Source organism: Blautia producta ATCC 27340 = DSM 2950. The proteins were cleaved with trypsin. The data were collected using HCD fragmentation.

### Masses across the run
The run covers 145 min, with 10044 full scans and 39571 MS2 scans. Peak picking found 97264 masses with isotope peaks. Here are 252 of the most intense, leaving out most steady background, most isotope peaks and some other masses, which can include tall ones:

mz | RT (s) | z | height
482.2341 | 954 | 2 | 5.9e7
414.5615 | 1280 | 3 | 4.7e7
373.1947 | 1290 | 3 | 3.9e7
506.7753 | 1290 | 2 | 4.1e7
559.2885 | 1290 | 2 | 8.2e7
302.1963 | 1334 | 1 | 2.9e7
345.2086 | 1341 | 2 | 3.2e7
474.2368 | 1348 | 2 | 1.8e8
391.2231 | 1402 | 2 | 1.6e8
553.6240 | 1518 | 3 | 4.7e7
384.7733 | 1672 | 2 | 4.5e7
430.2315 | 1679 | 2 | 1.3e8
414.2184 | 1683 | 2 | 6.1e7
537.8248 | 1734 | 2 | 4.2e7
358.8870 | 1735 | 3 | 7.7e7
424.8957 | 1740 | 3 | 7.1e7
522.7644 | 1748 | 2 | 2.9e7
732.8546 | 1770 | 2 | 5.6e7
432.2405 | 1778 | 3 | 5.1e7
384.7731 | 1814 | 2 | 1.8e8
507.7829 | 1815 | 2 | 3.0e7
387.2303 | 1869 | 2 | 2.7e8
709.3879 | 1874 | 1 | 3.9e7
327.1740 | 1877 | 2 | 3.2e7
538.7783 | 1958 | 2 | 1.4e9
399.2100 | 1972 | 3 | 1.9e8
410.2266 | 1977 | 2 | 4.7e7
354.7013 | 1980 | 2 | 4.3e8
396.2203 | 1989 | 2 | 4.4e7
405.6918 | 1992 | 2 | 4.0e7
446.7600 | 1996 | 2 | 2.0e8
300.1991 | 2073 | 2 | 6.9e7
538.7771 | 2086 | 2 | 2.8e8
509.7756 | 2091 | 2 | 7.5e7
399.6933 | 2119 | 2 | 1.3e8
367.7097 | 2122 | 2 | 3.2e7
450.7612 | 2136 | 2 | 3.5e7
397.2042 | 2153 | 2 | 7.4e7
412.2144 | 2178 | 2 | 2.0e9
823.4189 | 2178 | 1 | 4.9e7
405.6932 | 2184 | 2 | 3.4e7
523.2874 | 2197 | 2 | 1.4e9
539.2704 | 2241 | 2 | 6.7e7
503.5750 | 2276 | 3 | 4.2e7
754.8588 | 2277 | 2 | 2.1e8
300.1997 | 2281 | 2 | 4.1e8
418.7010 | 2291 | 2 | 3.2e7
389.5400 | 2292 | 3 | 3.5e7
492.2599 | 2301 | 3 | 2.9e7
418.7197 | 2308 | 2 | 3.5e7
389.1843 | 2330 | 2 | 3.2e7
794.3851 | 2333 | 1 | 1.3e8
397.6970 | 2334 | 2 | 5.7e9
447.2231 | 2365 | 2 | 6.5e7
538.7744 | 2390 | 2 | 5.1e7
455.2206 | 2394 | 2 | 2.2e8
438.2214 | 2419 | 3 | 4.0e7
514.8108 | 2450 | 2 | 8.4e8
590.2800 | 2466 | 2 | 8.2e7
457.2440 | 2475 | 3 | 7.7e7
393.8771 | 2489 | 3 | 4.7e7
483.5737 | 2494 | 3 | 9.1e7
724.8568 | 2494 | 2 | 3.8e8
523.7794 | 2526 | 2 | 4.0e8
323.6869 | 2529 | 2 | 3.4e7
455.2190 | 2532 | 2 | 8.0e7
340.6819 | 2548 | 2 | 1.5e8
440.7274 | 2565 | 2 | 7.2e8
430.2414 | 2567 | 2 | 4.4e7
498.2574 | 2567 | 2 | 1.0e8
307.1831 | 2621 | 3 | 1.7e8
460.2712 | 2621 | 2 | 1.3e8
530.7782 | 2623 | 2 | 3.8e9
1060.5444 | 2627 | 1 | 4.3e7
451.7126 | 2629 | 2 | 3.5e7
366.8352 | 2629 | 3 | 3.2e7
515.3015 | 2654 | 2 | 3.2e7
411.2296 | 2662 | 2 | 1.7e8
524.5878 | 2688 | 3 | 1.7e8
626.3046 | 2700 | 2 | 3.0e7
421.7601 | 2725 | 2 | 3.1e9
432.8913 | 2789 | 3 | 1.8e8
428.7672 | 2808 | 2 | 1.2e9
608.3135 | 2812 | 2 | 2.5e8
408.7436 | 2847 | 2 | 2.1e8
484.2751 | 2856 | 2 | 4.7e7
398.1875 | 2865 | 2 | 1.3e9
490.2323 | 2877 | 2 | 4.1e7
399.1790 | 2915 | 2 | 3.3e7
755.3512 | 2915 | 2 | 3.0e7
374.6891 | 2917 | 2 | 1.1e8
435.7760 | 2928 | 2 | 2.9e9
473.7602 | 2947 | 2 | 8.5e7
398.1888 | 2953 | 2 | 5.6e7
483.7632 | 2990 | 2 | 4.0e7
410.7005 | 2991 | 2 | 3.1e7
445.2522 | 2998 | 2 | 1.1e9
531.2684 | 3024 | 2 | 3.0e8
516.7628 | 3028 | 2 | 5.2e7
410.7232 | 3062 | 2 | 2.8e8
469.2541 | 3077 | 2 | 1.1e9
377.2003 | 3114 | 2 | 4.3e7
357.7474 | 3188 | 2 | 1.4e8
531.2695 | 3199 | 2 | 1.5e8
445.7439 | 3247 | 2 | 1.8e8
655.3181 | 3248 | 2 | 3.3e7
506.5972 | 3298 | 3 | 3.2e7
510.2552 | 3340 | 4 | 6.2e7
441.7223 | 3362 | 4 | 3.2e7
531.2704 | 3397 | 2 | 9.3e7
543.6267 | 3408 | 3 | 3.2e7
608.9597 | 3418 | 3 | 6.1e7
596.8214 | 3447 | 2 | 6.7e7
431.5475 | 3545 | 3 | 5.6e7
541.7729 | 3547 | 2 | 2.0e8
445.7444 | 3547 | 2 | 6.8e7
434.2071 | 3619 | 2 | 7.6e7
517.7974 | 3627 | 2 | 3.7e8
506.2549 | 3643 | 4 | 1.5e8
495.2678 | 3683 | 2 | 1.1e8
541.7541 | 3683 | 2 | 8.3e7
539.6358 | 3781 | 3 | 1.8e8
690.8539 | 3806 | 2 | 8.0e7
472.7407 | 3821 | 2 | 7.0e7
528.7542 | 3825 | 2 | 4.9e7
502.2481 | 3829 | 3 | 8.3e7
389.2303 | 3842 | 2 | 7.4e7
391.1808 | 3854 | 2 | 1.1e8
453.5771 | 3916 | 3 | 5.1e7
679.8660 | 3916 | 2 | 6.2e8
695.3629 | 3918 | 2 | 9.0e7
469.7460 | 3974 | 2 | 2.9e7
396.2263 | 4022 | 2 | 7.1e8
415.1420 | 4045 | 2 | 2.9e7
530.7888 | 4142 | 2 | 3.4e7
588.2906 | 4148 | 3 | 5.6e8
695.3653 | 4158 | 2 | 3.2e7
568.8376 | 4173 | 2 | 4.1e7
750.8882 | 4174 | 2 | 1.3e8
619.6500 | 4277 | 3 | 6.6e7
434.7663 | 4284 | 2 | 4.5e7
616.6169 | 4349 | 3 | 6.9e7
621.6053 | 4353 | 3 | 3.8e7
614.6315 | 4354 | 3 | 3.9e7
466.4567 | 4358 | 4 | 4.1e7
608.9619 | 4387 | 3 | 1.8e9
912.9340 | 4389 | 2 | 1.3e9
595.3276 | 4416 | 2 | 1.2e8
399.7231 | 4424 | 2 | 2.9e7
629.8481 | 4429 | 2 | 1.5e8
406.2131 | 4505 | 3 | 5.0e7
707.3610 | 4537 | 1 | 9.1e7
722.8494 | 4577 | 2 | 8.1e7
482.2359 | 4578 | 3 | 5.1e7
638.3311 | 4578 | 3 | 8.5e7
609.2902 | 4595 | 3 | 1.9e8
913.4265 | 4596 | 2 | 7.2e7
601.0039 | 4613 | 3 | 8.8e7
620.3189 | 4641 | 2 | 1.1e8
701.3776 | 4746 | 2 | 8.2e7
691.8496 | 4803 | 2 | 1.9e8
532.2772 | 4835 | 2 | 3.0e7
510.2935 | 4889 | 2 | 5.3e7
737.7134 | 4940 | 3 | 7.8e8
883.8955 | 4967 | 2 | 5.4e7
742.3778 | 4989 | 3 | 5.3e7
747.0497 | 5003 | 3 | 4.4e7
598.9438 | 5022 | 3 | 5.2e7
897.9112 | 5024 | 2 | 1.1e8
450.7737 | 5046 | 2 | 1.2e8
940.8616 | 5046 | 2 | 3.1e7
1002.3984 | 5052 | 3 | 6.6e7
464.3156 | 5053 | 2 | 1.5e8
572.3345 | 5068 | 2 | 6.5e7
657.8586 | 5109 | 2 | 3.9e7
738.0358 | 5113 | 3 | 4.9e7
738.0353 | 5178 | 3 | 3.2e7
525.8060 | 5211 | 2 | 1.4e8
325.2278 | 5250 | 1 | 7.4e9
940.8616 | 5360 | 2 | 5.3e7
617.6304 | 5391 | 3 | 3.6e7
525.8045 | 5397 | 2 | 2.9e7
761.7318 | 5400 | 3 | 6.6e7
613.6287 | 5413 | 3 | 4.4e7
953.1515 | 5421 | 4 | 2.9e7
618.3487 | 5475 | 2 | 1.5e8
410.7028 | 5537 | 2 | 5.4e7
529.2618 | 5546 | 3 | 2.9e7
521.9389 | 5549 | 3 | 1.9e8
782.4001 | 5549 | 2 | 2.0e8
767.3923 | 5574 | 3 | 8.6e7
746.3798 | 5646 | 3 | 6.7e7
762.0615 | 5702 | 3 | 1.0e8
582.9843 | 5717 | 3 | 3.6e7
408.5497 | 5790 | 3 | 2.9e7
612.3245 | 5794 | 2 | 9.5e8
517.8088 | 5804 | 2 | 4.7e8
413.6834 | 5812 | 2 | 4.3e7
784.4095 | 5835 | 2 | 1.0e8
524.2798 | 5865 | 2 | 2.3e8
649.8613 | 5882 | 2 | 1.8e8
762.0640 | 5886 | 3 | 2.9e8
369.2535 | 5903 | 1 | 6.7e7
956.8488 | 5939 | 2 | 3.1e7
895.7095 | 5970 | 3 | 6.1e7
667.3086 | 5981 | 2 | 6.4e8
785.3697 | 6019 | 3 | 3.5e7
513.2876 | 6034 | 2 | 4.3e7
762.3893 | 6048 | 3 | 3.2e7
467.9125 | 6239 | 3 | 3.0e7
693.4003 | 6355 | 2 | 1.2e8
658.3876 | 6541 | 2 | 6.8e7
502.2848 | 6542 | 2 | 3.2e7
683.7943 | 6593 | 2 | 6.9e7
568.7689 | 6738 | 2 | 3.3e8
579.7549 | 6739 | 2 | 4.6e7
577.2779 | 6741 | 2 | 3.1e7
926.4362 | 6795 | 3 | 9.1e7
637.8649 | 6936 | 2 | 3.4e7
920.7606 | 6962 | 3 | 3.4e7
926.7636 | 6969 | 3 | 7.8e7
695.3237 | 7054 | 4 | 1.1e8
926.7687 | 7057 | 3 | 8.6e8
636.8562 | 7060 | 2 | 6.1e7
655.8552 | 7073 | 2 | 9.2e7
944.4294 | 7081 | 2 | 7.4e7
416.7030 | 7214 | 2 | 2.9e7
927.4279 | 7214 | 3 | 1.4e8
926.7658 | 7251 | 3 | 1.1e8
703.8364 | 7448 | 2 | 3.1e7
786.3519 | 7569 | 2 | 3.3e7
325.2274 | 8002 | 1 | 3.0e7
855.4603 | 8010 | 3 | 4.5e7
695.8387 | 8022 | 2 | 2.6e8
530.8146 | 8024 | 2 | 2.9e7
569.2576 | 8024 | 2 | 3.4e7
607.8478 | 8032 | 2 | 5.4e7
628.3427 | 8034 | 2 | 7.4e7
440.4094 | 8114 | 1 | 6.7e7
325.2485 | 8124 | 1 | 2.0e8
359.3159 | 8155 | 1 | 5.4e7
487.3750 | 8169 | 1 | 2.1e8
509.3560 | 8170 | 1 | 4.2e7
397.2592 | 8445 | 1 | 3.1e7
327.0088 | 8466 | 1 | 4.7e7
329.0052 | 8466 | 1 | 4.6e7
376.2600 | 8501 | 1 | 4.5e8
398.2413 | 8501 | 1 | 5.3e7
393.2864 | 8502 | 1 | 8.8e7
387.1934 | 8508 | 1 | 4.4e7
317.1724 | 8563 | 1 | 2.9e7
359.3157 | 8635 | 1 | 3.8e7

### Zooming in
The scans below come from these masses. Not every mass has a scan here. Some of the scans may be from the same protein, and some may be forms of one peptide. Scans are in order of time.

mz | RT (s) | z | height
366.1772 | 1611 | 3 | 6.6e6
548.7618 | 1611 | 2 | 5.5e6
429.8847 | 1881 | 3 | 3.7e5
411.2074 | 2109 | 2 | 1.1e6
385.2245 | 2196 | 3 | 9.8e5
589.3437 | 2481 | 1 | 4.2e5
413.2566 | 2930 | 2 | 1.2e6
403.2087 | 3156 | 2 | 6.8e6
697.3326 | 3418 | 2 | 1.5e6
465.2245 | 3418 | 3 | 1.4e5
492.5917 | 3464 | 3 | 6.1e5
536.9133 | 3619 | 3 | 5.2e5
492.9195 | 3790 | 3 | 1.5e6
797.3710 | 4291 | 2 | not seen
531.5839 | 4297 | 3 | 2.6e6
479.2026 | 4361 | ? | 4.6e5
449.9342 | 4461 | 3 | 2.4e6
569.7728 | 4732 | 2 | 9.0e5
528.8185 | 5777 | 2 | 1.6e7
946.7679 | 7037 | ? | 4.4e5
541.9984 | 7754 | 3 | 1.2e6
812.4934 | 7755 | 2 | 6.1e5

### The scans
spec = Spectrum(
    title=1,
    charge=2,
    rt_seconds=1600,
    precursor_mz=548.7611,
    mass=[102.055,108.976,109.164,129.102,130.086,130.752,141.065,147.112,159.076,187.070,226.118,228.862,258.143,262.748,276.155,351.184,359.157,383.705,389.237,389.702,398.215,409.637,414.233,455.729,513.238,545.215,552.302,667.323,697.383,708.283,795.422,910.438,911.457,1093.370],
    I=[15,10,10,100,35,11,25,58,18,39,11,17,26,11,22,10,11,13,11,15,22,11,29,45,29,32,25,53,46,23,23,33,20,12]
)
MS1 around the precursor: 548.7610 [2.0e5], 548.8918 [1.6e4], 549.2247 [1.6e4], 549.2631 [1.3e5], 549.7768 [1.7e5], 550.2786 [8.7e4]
Proposed peptides:
- ADDKDYLEK	0.99
From: ATP-dependent Clp protease ATP-binding subunit ClpX (clpX, A0ABX6JCW8)
Fragment annotation: {"102.055": "immonium E", "129.102": "y1-18", "130.086": "y1-17", "147.112": "y1", "159.076": "a2", "187.070": "b2", "258.143": "y2-18", "276.155": "y2", "359.157": "int(DDK)", "389.237": "y3", "389.702": "y6-17(2+)", "398.215": "y6(2+)", "455.729": "y7(2+)", "513.238": "y8(2+)", "545.215": "b5", "552.302": "y4", "667.323": "y5", "708.283": "b6", "795.422": "y6", "910.438": "y7"}

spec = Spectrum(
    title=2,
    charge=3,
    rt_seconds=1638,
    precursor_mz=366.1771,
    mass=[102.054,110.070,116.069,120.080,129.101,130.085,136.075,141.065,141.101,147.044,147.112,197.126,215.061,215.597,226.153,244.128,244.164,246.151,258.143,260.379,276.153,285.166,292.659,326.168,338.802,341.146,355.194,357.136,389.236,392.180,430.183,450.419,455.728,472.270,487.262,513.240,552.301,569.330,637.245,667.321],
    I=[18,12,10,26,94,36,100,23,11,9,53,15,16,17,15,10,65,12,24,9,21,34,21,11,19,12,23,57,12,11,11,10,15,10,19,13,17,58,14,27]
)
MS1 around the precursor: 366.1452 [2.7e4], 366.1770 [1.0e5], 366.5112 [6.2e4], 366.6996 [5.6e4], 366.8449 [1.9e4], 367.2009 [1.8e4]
Same neutral mass as scan 1, at another charge. Shared peaks include scan 1's y1, y2, y3, y4, y5, y7(2+) and y8(2+).
Proposed peptides:
- ADDKDYLEK	0.99
From: ATP-dependent Clp protease ATP-binding subunit ClpX (clpX, A0ABX6JCW8)
Fragment annotation: {"102.054": "immonium E", "129.101": "y1-18", "130.085": "y1-17", "136.075": "immonium Y", "147.112": "y1", "215.597": "b4(2+)", "258.143": "y2-18", "276.153": "y2", "389.236": "y3", "392.180": "int(DYL)", "430.183": "b4", "455.728": "y7(2+)", "513.240": "y8(2+)", "552.301": "y4", "667.321": "y5"}

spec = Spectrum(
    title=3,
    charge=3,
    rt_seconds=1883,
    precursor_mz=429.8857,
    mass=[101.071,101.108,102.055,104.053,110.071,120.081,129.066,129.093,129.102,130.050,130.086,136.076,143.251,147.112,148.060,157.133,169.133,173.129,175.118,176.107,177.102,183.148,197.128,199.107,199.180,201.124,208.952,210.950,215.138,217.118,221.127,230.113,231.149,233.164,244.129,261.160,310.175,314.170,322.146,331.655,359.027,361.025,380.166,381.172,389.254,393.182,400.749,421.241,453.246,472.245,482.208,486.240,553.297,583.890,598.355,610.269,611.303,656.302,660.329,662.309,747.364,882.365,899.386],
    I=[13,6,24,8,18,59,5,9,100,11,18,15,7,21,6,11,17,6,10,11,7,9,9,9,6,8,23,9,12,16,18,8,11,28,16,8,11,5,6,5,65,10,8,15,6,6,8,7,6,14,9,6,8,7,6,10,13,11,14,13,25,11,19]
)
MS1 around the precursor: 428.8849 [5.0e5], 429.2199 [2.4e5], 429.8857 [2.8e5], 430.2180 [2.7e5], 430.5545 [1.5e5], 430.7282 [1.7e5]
Proposed peptides:
- KFIENCDKYK	0.85
From: Uncharacterized protein (GXM18_07540, A0ABX6J8Y2)
Fragment annotation: {"101.108": "a1", "102.055": "immonium E", "120.081": "immonium F", "129.102": "y1-18", "130.086": "y1-17", "136.076": "immonium Y", "147.112": "y1", "310.175": "y2", "389.254": "b3", "421.241": "y3-17", "553.297": "y4", "656.302": "y5", "882.365": "y7-17", "899.386": "y7"}

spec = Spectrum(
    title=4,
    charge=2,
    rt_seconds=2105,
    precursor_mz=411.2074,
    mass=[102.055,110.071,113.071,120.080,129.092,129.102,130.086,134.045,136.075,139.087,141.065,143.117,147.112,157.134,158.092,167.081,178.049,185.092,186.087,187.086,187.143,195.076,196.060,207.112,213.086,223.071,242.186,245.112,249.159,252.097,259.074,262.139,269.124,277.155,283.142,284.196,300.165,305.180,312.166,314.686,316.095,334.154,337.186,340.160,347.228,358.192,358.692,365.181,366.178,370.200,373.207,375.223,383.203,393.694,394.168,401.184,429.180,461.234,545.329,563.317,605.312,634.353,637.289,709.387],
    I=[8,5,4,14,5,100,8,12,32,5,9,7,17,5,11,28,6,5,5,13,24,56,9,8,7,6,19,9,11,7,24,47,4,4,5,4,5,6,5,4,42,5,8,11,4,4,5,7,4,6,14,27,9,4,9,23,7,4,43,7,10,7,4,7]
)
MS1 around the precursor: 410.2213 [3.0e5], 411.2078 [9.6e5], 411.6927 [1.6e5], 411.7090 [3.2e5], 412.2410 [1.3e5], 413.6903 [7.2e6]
Proposed peptides:
- EM[Oxidation]GLLKD	0.99
From: Uncharacterized protein (GXM18_07540, A0ABX6J8Y2)
Fragment annotation: {"102.055": "a1", "134.045": "y1", "213.086": "b2-64", "245.112": "y2-17", "259.074": "b2-18", "262.139": "y2", "284.196": "int(GLL)", "316.095": "b3-18", "358.192": "y3-17", "375.223": "y3", "429.180": "b4-18", "545.329": "y5"}

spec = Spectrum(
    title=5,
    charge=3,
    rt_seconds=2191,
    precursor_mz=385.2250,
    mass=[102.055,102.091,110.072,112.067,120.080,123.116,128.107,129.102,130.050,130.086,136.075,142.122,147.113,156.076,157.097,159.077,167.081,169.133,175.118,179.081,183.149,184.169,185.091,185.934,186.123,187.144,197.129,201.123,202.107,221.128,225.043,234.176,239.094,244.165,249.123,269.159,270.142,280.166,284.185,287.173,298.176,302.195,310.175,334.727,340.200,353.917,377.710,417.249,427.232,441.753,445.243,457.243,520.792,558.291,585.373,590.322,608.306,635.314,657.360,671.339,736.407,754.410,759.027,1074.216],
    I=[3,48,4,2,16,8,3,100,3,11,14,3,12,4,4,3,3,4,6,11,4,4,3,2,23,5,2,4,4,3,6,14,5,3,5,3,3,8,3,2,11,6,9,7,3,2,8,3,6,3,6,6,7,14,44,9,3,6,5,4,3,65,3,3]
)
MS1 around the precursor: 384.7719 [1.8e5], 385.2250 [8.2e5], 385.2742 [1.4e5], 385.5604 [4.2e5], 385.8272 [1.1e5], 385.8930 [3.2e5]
Proposed peptides:
- ITGKPVTFYK	0.99
From: UDP-glucose 4-epimerase (galE, A0ABX6JDW7)
Fragment annotation: {"120.080": "immonium F", "129.102": "y1-18", "130.086": "y1-17", "136.075": "immonium Y", "147.113": "y1", "187.144": "a2", "197.129": "b2-18", "244.165": "a3", "269.159": "int(TGK-18)", "280.166": "int(PVT-18)", "287.173": "int(TGK)", "298.176": "int(PVT)", "310.175": "y2", "377.710": "y6(2+)", "441.753": "y7(2+)", "445.243": "int(PVTF)", "457.243": "y3", "520.792": "y9(2+)", "558.291": "y4", "608.306": "int(PVTFY)", "657.360": "y5", "736.407": "y6-18", "754.410": "y6"}

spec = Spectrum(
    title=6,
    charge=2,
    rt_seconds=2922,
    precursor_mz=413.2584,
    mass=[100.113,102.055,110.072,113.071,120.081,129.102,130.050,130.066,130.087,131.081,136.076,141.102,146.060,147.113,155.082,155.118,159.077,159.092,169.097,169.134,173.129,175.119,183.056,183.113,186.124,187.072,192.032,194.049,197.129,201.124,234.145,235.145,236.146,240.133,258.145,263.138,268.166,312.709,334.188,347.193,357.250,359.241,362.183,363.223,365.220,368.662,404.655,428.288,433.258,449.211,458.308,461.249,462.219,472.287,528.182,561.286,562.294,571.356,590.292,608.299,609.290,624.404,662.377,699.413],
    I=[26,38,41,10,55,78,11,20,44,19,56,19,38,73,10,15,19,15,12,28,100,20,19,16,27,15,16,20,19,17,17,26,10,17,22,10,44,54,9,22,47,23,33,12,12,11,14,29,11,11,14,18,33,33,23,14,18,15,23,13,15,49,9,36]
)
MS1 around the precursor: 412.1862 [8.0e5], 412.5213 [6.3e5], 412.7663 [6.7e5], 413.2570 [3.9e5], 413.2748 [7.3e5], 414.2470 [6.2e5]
Proposed peptides: none found

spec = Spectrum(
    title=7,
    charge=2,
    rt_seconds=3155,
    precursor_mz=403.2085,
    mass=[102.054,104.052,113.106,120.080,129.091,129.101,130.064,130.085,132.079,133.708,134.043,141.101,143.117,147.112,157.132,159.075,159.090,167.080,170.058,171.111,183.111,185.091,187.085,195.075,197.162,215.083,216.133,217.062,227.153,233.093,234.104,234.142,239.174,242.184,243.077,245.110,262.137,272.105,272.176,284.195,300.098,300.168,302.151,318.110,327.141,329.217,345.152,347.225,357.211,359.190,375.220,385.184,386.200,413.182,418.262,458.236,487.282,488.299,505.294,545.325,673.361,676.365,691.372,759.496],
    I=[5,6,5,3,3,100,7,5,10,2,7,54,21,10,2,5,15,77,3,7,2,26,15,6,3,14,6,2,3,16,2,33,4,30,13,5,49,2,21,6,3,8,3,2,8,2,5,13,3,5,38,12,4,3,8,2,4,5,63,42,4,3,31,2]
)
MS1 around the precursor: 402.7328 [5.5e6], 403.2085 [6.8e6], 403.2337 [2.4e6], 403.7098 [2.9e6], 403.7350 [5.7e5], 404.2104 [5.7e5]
Compared with scan 4, the neutral mass is about 16.00 Da lighter. Shared peaks include that scan's y1, y2, y3 and y5.
Proposed peptides:
- EMGLLKD	0.99
From: Uncharacterized protein (GXM18_07540, A0ABX6J8Y2)
Fragment annotation: {"102.054": "a1", "104.052": "immonium M", "134.043": "y1", "233.093": "a2", "243.077": "b2-18", "245.110": "y2-17", "262.137": "y2", "284.195": "int(GLL)", "300.098": "b3-18", "302.151": "int(MGL)", "318.110": "b3", "357.211": "y3-18", "375.220": "y3", "413.182": "b4-18", "488.299": "y4", "545.325": "y5", "676.365": "y6"}
Probably co-isolated: LWSALSK [z=2] - y1 147.112, y2 234.142, b2 300.168, y3 347.225, y4 418.262, b4 458.236, y5 505.294, y6 691.372

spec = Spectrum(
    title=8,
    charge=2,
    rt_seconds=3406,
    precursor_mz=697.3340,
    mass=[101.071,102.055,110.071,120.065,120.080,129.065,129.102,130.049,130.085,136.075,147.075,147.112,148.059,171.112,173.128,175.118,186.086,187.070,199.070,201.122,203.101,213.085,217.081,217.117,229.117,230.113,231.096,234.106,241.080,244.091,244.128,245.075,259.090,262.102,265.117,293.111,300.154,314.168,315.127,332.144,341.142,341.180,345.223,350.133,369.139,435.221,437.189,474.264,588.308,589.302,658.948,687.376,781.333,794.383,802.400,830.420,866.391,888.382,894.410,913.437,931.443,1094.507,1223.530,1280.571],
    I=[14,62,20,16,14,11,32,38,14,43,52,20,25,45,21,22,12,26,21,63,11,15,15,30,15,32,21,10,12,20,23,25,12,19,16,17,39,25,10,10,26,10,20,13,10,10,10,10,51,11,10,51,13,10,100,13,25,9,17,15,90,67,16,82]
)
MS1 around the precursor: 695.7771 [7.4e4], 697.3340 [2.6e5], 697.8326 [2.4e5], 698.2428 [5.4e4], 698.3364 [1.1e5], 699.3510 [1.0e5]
Proposed peptides:
- IGEYEDVNEAVR	0.99
From: CO-methylating acetyl-CoA synthase (cdhC, A0ABX6J5X2)
Fragment annotation: {"102.055": "immonium E", "136.075": "immonium Y", "171.112": "b2", "175.118": "y1", "300.154": "b3", "315.127": "int(NEA)", "345.223": "y3", "350.133": "int(GEY)", "474.264": "y4", "588.308": "y5", "687.376": "y6", "802.400": "y7", "913.437": "y8-18", "931.443": "y8", "1094.507": "y9", "1280.571": "y11"}

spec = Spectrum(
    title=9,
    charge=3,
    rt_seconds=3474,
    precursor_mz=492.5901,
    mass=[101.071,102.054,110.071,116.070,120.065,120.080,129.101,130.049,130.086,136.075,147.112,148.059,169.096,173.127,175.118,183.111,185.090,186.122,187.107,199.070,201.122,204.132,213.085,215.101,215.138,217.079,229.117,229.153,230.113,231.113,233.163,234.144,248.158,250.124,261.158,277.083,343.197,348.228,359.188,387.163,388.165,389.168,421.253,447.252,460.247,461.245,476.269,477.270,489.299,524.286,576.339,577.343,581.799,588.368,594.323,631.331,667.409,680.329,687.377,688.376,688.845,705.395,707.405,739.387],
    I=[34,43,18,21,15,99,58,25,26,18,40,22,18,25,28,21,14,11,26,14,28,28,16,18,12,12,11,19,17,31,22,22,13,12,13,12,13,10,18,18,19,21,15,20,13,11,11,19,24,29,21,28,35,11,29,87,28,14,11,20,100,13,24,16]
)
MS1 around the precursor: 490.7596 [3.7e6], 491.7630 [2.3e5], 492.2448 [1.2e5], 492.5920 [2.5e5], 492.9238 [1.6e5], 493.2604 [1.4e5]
Proposed peptides:
- VDVDRENGGIVFR	0.99
From: Ribosomal processing cysteine protease Prp (GXM18_02665, A0ABX6J336)
Fragment annotation: {"102.054": "immonium E", "120.080": "immonium F", "175.118": "y1", "187.107": "a2", "215.101": "b2", "421.253": "y3", "524.286": "y9(2+)", "581.799": "y10(2+)", "631.331": "y11(2+)", "680.329": "y12-17(2+)", "688.845": "y12(2+)"}

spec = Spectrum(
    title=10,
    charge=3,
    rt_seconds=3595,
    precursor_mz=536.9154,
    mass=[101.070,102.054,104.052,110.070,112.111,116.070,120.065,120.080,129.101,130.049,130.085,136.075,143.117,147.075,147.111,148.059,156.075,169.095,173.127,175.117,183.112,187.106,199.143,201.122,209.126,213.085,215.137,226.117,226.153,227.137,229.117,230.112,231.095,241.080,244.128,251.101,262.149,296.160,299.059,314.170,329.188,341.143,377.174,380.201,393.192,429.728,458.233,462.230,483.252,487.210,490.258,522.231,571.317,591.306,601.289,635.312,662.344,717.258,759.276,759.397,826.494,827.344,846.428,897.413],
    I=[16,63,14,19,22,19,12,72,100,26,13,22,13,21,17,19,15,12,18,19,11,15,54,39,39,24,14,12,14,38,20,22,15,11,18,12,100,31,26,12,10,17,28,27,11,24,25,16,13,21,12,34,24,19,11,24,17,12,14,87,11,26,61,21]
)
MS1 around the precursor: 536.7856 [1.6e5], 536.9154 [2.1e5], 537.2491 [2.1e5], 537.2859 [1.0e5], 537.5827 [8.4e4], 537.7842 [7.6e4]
Proposed peptides:
- KDNEPQDFLEM[Oxidation]AR	0.99
From: Uncharacterized protein (GXM18_17665, A0ABX6JCX1)
Fragment annotation: {"101.070": "immonium Q", "102.054": "immonium E", "104.052": "immonium M", "120.080": "immonium F", "175.117": "y1", "226.117": "b2-18", "244.128": "b2", "341.143": "b3-17", "393.192": "y3", "458.233": "y4-64", "487.210": "b4", "522.231": "y4", "571.317": "y5-64", "635.312": "y5", "827.344": "b7", "897.413": "y7"}

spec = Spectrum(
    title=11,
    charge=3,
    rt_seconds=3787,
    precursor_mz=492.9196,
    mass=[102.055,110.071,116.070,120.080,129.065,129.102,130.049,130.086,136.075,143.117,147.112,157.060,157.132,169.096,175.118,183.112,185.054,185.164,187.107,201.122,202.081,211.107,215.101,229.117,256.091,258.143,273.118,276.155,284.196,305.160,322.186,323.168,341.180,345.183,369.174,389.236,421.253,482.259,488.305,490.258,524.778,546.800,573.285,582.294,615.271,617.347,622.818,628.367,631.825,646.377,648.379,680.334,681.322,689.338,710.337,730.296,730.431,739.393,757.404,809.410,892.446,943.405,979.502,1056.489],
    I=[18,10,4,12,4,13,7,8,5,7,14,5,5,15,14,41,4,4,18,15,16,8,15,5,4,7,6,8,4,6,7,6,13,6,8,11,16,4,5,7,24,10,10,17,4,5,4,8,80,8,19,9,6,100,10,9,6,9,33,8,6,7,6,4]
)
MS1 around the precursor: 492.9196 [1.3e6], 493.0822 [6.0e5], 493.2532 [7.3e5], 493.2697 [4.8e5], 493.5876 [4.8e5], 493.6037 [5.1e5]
Relative to scan 9, this peptide measures about 0.99 Da heavier. The peaks in common include that scan's b2, y1 and y3. Shifted by that mass, divided by the ion's charge: that scan's y9(2+) to 524.778, y10(2+) to 582.294, y11(2+) to 631.825, y12(2+) to 689.338.
Proposed peptides:
- VDVDREN[Deamidated]GGIVFR	0.98
From: Ribosomal processing cysteine protease Prp (GXM18_02665, A0ABX6J336)
Fragment annotation: {"102.055": "immonium E", "120.080": "immonium F", "175.118": "y1", "187.107": "a2", "215.101": "b2", "305.160": "y2-17", "322.186": "y2", "421.253": "y3", "524.778": "y9(2+)", "573.285": "y10-18(2+)", "582.294": "y10(2+)", "622.818": "y11-18(2+)", "631.825": "y11(2+)", "648.379": "y6", "680.334": "y12-18(2+)", "689.338": "y12(2+)", "892.446": "y8", "943.405": "b9", "1056.489": "b10"}

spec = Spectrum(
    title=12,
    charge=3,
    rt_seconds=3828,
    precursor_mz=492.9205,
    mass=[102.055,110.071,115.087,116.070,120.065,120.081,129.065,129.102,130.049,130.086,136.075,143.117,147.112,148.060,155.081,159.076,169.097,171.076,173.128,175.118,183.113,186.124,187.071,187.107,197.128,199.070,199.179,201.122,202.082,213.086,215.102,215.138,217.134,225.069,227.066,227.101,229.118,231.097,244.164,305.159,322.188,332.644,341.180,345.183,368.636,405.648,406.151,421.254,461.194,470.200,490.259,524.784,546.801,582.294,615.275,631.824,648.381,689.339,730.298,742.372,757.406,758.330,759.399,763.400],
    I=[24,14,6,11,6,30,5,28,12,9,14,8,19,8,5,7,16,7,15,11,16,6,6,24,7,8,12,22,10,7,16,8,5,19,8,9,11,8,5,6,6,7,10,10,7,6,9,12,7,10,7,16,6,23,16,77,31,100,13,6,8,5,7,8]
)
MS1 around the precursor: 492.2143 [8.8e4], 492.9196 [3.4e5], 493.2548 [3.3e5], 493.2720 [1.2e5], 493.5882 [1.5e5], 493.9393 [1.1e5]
Same precursor as scan 11. Shared peaks include scan 11's y1, y2, y3, y6, y9(2+), y10(2+), y11(2+) and y12(2+).
Proposed peptides:
- VDVDREN[Deamidated]GGIVFR	0.98
From: Ribosomal processing cysteine protease Prp (GXM18_02665, A0ABX6J336)
Fragment annotation: {"102.055": "immonium E", "120.081": "immonium F", "175.118": "y1", "187.107": "a2", "215.102": "b2", "305.159": "y2-17", "322.188": "y2", "421.254": "y3", "524.784": "y9(2+)", "582.294": "y10(2+)", "631.824": "y11(2+)", "648.381": "y6", "689.339": "y12(2+)", "763.400": "y7"}

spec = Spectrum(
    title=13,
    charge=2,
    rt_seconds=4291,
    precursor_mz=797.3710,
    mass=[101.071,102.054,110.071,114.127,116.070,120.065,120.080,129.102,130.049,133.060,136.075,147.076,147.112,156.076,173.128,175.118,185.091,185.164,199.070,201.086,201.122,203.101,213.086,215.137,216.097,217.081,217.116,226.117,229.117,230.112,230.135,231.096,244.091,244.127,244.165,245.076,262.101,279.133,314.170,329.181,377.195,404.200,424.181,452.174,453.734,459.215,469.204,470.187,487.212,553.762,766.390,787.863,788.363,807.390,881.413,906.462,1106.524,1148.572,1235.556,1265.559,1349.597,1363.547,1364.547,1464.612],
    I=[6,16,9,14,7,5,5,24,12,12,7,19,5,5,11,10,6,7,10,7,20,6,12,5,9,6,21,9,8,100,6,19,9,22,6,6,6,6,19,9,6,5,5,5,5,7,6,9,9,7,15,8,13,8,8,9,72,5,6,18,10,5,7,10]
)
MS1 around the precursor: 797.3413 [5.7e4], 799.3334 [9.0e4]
Proposed peptides:
- KDNEPQDFLEMAR via the M+1 peak	0.99
From: Uncharacterized protein (GXM18_17665, A0ABX6JCX1)
Fragment annotation: {"101.071": "immonium Q", "102.054": "immonium E", "120.080": "immonium F", "175.118": "y1", "226.117": "b2-18", "244.127": "b2", "377.195": "y3", "459.215": "a4", "469.204": "b4-18", "470.187": "b4-17", "487.212": "b4", "553.762": "y9(2+)", "766.390": "y6", "787.863": "precursor-18(2+)", "788.363": "precursor-17(2+)", "881.413": "y7", "1106.524": "y9", "1235.556": "y10", "1349.597": "y11", "1464.612": "y12"}

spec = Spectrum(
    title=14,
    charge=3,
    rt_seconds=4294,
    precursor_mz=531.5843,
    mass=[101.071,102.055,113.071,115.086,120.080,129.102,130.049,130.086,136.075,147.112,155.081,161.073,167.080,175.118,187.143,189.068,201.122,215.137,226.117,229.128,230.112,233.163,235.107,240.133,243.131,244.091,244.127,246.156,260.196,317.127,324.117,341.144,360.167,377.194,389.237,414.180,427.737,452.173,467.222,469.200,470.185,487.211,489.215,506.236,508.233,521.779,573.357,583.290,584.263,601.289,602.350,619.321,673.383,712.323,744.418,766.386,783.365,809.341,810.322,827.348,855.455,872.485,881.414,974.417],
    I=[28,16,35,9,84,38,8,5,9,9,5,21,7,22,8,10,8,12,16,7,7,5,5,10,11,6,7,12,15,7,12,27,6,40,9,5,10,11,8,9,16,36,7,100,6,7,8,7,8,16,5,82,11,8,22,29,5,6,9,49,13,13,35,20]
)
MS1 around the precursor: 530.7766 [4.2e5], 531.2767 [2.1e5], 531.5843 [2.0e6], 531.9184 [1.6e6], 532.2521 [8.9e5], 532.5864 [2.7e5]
Compared with scan 10, this peptide measures about 15.99 Da lighter. Recurring here: that scan's b2, b4, b7 and y1. Moved by the same mass: that scan's y3 to 377.194, y4 to 506.236, y5 to 619.321, y7 to 881.414.
Proposed peptides:
- KDNEPQDFLEMAR	0.99
From: Uncharacterized protein (GXM18_17665, A0ABX6JCX1)
Fragment annotation: {"101.071": "immonium Q", "102.055": "immonium E", "120.080": "immonium F", "175.118": "y1", "215.137": "int(LE-28)", "226.117": "b2-18", "229.128": "y2-17", "235.107": "b4-18(2+)", "243.131": "int(LE)", "244.091": "int(NE)", "244.127": "b2", "246.156": "y2", "341.144": "b3-17", "360.167": "y3-17", "377.194": "y3", "414.180": "b7(2+)", "469.200": "b4-18", "470.185": "b4-17", "487.211": "b4", "506.236": "y4", "584.263": "b5", "619.321": "y5", "712.323": "b6", "766.386": "y6", "809.341": "b7-18", "810.322": "b7-17", "827.348": "b7", "881.414": "y7", "974.417": "b8"}
Probably co-isolated: GMQAANVEKL [z=2] - b2 189.068, y2 260.196, b3 317.127, y3 389.237, y5 602.350, y6 673.383, y7 744.418

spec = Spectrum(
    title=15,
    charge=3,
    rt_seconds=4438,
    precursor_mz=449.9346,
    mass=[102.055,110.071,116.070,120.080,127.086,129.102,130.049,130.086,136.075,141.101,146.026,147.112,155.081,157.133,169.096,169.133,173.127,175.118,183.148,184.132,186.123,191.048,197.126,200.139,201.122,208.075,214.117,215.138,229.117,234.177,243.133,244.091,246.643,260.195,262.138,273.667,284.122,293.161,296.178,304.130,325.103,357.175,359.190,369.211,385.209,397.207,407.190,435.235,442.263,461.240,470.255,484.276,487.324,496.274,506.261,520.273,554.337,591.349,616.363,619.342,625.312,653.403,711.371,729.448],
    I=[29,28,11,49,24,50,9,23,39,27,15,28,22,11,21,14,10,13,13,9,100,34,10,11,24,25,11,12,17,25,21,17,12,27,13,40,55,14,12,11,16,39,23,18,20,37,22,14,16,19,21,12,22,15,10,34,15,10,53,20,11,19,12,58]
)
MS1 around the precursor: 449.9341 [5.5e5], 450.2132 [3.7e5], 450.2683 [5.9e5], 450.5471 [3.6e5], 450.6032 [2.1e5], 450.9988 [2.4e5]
Proposed peptides:
- YKDIVLENIIK	0.99
From: Uncharacterized protein (GXM18_07540, A0ABX6J8Y2)
Fragment annotation: {"102.055": "immonium E", "129.102": "y1-18", "130.086": "y1-17", "136.075": "immonium Y", "147.112": "y1", "260.195": "y2", "357.175": "int(LEN)", "407.190": "b3", "470.255": "int(LENI)", "487.324": "y4", "520.273": "b4", "591.349": "a5", "616.363": "y5", "619.342": "b5", "729.448": "y6"}

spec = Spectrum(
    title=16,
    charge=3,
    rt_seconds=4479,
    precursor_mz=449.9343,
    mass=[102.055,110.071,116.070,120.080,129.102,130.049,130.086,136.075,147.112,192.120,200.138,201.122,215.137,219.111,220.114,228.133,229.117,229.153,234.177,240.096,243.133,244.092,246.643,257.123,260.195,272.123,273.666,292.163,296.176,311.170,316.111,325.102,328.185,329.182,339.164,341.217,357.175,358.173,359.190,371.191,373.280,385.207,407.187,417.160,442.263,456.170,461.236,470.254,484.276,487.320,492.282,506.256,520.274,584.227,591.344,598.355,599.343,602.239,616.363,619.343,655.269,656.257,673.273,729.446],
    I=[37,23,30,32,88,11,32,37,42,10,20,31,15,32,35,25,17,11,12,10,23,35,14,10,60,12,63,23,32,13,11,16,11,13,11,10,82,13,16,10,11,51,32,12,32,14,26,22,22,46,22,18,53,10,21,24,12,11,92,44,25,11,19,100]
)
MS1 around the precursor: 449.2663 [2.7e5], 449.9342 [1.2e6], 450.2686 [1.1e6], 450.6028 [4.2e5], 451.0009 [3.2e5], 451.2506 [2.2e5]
Same precursor as scan 15. Shared peaks include that scan's b3, b4, b5, y1, y2, y4, y5 and y6.
Proposed peptides:
- YKDIVLENIIK	0.99
From: Uncharacterized protein (GXM18_07540, A0ABX6J8Y2)
Fragment annotation: {"102.055": "immonium E", "129.102": "y1-18", "130.086": "y1-17", "136.075": "immonium Y", "147.112": "y1", "260.195": "y2", "292.163": "b2", "328.185": "int(DIV)", "339.164": "int(LEN-18)", "341.217": "int(NII)", "357.175": "int(LEN)", "373.280": "y3", "407.187": "b3", "487.320": "y4", "492.282": "a4", "520.274": "b4", "591.344": "a5", "598.355": "y5-18", "616.363": "y5", "619.343": "b5", "729.446": "y6"}

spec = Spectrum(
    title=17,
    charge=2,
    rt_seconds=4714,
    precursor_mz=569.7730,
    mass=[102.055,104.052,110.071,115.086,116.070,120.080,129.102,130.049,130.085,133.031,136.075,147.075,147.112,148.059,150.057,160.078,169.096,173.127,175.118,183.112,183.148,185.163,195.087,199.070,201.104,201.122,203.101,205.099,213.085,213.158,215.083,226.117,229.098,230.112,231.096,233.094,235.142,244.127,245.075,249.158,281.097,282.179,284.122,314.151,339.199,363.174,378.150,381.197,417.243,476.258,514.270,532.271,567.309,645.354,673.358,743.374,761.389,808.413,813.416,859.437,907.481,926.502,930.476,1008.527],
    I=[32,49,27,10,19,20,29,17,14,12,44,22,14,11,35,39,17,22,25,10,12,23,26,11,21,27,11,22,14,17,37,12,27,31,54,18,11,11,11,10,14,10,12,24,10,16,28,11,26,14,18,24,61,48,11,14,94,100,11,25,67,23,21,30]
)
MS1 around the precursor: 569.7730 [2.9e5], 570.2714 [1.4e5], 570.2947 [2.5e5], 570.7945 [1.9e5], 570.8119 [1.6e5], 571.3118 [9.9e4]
Proposed peptides:
- GHPALGLDPMM	0.99
From: CO-methylating acetyl-CoA synthase (cdhC, A0ABX6J5X2)
Fragment annotation: {"104.052": "immonium M", "110.071": "immonium H", "150.057": "y1", "195.087": "b2", "281.097": "y2", "282.179": "int(PAL)", "339.199": "int(PALG)", "363.174": "b4", "378.150": "y3", "381.197": "b8(2+)", "476.258": "b5", "567.309": "int(PALGLD)", "743.374": "b8-18", "761.389": "b8"}
Probably co-isolated: MTVYIDLER [z=2] - y1 175.118, b2 233.094, y3 417.243, y4 532.271, y5 645.354, y6 808.413, y7 907.481, y8 1008.527

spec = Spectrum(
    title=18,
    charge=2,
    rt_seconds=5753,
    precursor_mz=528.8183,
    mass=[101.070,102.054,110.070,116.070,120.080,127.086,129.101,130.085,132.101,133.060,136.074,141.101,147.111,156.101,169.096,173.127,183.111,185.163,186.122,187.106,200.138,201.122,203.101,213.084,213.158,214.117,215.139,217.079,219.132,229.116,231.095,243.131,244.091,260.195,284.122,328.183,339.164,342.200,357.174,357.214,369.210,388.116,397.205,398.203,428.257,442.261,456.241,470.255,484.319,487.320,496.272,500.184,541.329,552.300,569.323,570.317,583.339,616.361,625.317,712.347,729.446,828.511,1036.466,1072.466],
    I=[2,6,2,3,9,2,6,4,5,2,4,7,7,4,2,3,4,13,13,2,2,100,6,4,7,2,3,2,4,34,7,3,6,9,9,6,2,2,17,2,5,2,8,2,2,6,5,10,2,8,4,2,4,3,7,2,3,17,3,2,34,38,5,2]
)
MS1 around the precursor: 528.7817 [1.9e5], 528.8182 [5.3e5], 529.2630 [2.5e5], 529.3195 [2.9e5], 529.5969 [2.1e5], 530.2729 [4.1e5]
Against scan 16, the neutral mass is about 291.16 Da lighter. The peaks in common include scan 16's y1, y2, y4, y5 and y6. Moved by the same mass: that scan's b4 to 229.116 (b2 here), b5 to 328.183 (b3 here).
Proposed peptides:
- DIVLENIIK	0.99
From: Uncharacterized protein (GXM18_07540, A0ABX6J8Y2)
Fragment annotation: {"102.054": "immonium E", "129.101": "y1-18", "130.085": "y1-17", "147.111": "y1", "185.163": "int(IV-28)", "201.122": "a2", "213.158": "int(IV)", "215.139": "int(LE-28)", "229.116": "b2", "243.131": "int(LE)", "244.091": "int(EN)", "260.195": "y2", "328.183": "b3", "339.164": "int(LEN-18)", "342.200": "int(VLE)", "357.174": "int(LEN)", "456.241": "int(VLEN)", "470.255": "int(LENI)", "487.320": "y4", "552.300": "b5-18", "616.361": "y5", "729.446": "y6", "828.511": "y7"}

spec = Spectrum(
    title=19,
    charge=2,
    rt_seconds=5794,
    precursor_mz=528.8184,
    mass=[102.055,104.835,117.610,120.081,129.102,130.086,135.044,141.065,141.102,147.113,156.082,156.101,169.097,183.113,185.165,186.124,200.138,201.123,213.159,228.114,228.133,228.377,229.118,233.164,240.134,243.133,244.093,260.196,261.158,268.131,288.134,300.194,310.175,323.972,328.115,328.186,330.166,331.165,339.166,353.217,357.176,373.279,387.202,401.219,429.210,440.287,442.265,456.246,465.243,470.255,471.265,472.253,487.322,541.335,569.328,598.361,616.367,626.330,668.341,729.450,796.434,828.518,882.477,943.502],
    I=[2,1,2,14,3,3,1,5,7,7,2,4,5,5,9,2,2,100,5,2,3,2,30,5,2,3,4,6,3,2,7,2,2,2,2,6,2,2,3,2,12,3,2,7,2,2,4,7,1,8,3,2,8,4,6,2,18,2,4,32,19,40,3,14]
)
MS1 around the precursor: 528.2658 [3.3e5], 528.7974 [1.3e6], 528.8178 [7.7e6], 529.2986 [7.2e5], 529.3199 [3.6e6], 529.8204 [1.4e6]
Same precursor as scan 18. The peaks in common include scan 18's b2, b3, y1, y2, y4, y5, y6 and y7.
Proposed peptides:
- DIVLENIIK	0.99
From: Uncharacterized protein (GXM18_07540, A0ABX6J8Y2)
Fragment annotation: {"102.055": "immonium E", "129.102": "y1-18", "130.086": "y1-17", "147.113": "y1", "185.165": "int(IV-28)", "200.138": "int(NI-28)", "201.123": "a2", "213.159": "int(IV)", "228.133": "int(NI)", "229.118": "b2", "243.133": "int(LE)", "244.093": "int(EN)", "260.196": "y2", "300.194": "a3", "310.175": "b3-18", "328.186": "b3", "339.166": "int(LEN-18)", "357.176": "int(LEN)", "373.279": "y3", "456.246": "int(VLEN)", "487.322": "y4", "598.361": "y5-18", "616.367": "y5", "729.450": "y6", "828.518": "y7"}

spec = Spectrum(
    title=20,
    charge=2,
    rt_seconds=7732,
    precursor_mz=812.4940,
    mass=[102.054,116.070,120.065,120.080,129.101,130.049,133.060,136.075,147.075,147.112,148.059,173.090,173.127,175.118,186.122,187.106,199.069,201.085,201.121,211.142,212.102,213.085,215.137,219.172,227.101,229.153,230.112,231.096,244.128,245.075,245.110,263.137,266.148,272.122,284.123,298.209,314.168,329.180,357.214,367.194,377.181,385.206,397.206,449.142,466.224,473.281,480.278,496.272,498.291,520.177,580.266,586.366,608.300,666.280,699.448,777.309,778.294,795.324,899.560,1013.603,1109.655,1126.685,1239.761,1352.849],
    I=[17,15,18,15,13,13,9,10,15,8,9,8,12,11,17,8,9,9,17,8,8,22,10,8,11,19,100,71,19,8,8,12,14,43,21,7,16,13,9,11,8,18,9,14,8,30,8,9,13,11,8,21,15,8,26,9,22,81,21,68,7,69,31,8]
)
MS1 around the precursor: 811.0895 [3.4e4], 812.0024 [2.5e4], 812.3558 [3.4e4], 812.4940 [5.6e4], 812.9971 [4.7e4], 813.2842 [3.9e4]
Proposed peptides:
- EAALLLNSLILGLQR	0.99
From: Ribosomal processing cysteine protease Prp (GXM18_02665, A0ABX6J336)
Fragment annotation: {"102.054": "a1", "173.090": "a2", "175.118": "y1", "201.085": "b2", "244.128": "a3", "272.122": "b3", "298.209": "int(ALL)", "367.194": "b4-18", "385.206": "b4", "473.281": "y4", "480.278": "b5-18", "498.291": "b5", "586.366": "y5", "699.448": "y6", "899.560": "y8", "1013.603": "y9", "1109.655": "y10-17", "1126.685": "y10", "1239.761": "y11", "1352.849": "y12"}

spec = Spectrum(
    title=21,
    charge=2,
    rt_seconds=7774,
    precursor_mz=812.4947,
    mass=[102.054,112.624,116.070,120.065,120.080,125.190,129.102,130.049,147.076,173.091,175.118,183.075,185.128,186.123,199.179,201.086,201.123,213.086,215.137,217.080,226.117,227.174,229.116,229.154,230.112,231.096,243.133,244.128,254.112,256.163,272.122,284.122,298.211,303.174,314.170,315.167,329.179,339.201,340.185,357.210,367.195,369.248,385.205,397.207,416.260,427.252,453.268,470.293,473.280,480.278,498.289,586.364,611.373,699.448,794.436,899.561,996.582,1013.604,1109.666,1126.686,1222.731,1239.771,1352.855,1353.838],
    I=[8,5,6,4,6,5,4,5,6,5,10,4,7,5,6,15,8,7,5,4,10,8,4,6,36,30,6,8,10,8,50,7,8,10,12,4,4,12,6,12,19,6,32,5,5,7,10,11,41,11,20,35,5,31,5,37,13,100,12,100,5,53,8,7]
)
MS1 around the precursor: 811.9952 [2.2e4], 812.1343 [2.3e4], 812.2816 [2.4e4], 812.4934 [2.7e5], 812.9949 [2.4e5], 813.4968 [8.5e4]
The same precursor as scan 20. Recurring here: that scan's y4, y5, y6, y8, y9, y10, y11 and y12.
Proposed peptides:
- EAALLLNSLILGLQR	0.99
From: Ribosomal processing cysteine protease Prp (GXM18_02665, A0ABX6J336)
Fragment annotation: {"102.054": "a1", "173.091": "a2", "175.118": "y1", "183.075": "b2-18", "185.128": "int(AL)", "199.179": "int(LL-28)", "201.086": "b2", "201.123": "int(SL)", "227.174": "int(LL)", "244.128": "a3", "254.112": "b3-18", "256.163": "int(AAL)", "272.122": "b3", "298.211": "int(ALL)", "303.174": "y2", "315.167": "int(LNS)", "357.210": "a4", "367.195": "b4-18", "369.248": "int(AALL)", "385.205": "b4", "416.260": "y3", "470.293": "a5", "473.280": "y4", "480.278": "b5-18", "498.289": "b5", "586.364": "y5", "611.373": "b6", "699.448": "y6", "794.436": "b8-18", "899.561": "y8", "996.582": "y9-17", "1013.604": "y9", "1109.666": "y10-17", "1126.686": "y10", "1239.771": "y11", "1352.855": "y12"}

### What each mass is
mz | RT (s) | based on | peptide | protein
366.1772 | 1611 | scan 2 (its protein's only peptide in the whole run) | ADDKDYLEK | clpX (rests on one peptide)
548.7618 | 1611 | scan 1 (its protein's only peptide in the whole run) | ADDKDYLEK | clpX (rests on one peptide)
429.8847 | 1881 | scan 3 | KFIENCDKYK | Uncharacterized protein (A0ABX6J8Y2)
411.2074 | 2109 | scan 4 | EM[Oxidation]GLLKD | Uncharacterized protein (A0ABX6J8Y2)
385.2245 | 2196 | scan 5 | ITGKPVTFYK | galE
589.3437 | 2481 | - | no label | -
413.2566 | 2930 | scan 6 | no label | -
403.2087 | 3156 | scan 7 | EMGLLKD | Uncharacterized protein (A0ABX6J8Y2)
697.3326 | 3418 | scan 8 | IGEYEDVNEAVR | cdhC
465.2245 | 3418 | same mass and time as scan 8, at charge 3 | IGEYEDVNEAVR | cdhC
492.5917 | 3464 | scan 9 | VDVDRENGGIVFR | Ribosomal processing cysteine protease Prp (A0ABX6J336)
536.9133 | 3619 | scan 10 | KDNEPQDFLEM[Oxidation]AR | Uncharacterized protein (A0ABX6JCX1)
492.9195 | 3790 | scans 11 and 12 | VDVDREN[Deamidated]GGIVFR | Ribosomal processing cysteine protease Prp (A0ABX6J336)
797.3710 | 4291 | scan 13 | KDNEPQDFLEMAR via the M+1 peak | Uncharacterized protein (A0ABX6JCX1)
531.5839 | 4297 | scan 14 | KDNEPQDFLEMAR | Uncharacterized protein (A0ABX6JCX1)
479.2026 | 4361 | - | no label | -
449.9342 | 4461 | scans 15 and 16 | YKDIVLENIIK | Uncharacterized protein (A0ABX6J8Y2)
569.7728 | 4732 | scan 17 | GHPALGLDPMM | cdhC
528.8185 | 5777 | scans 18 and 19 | DIVLENIIK | Uncharacterized protein (A0ABX6J8Y2)
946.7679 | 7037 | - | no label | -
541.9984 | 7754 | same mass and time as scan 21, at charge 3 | EAALLLNSLILGLQR | Ribosomal processing cysteine protease Prp (A0ABX6J336)
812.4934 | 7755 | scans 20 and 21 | EAALLLNSLILGLQR | Ribosomal processing cysteine protease Prp (A0ABX6J336)

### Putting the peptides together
- Scans 3, 4, 7, 15, 16, 18 and 19: 4 peptides of Uncharacterized protein (GXM18_07540, A0ABX6J8Y2). These scans cover residues 17-35 and 39-45 of its 45 residues.
- Scans 8 and 17: 2 peptides of CO-methylating acetyl-CoA synthase (cdhC, A0ABX6J5X2). These scans cover residues 540-551 and 698-708 of its 708 residues.
- Scans 9, 11, 12, 20 and 21: 2 peptides of Ribosomal processing cysteine protease Prp (GXM18_02665, A0ABX6J336). These scans cover residues 58-70 and 78-92 of its 110 residues.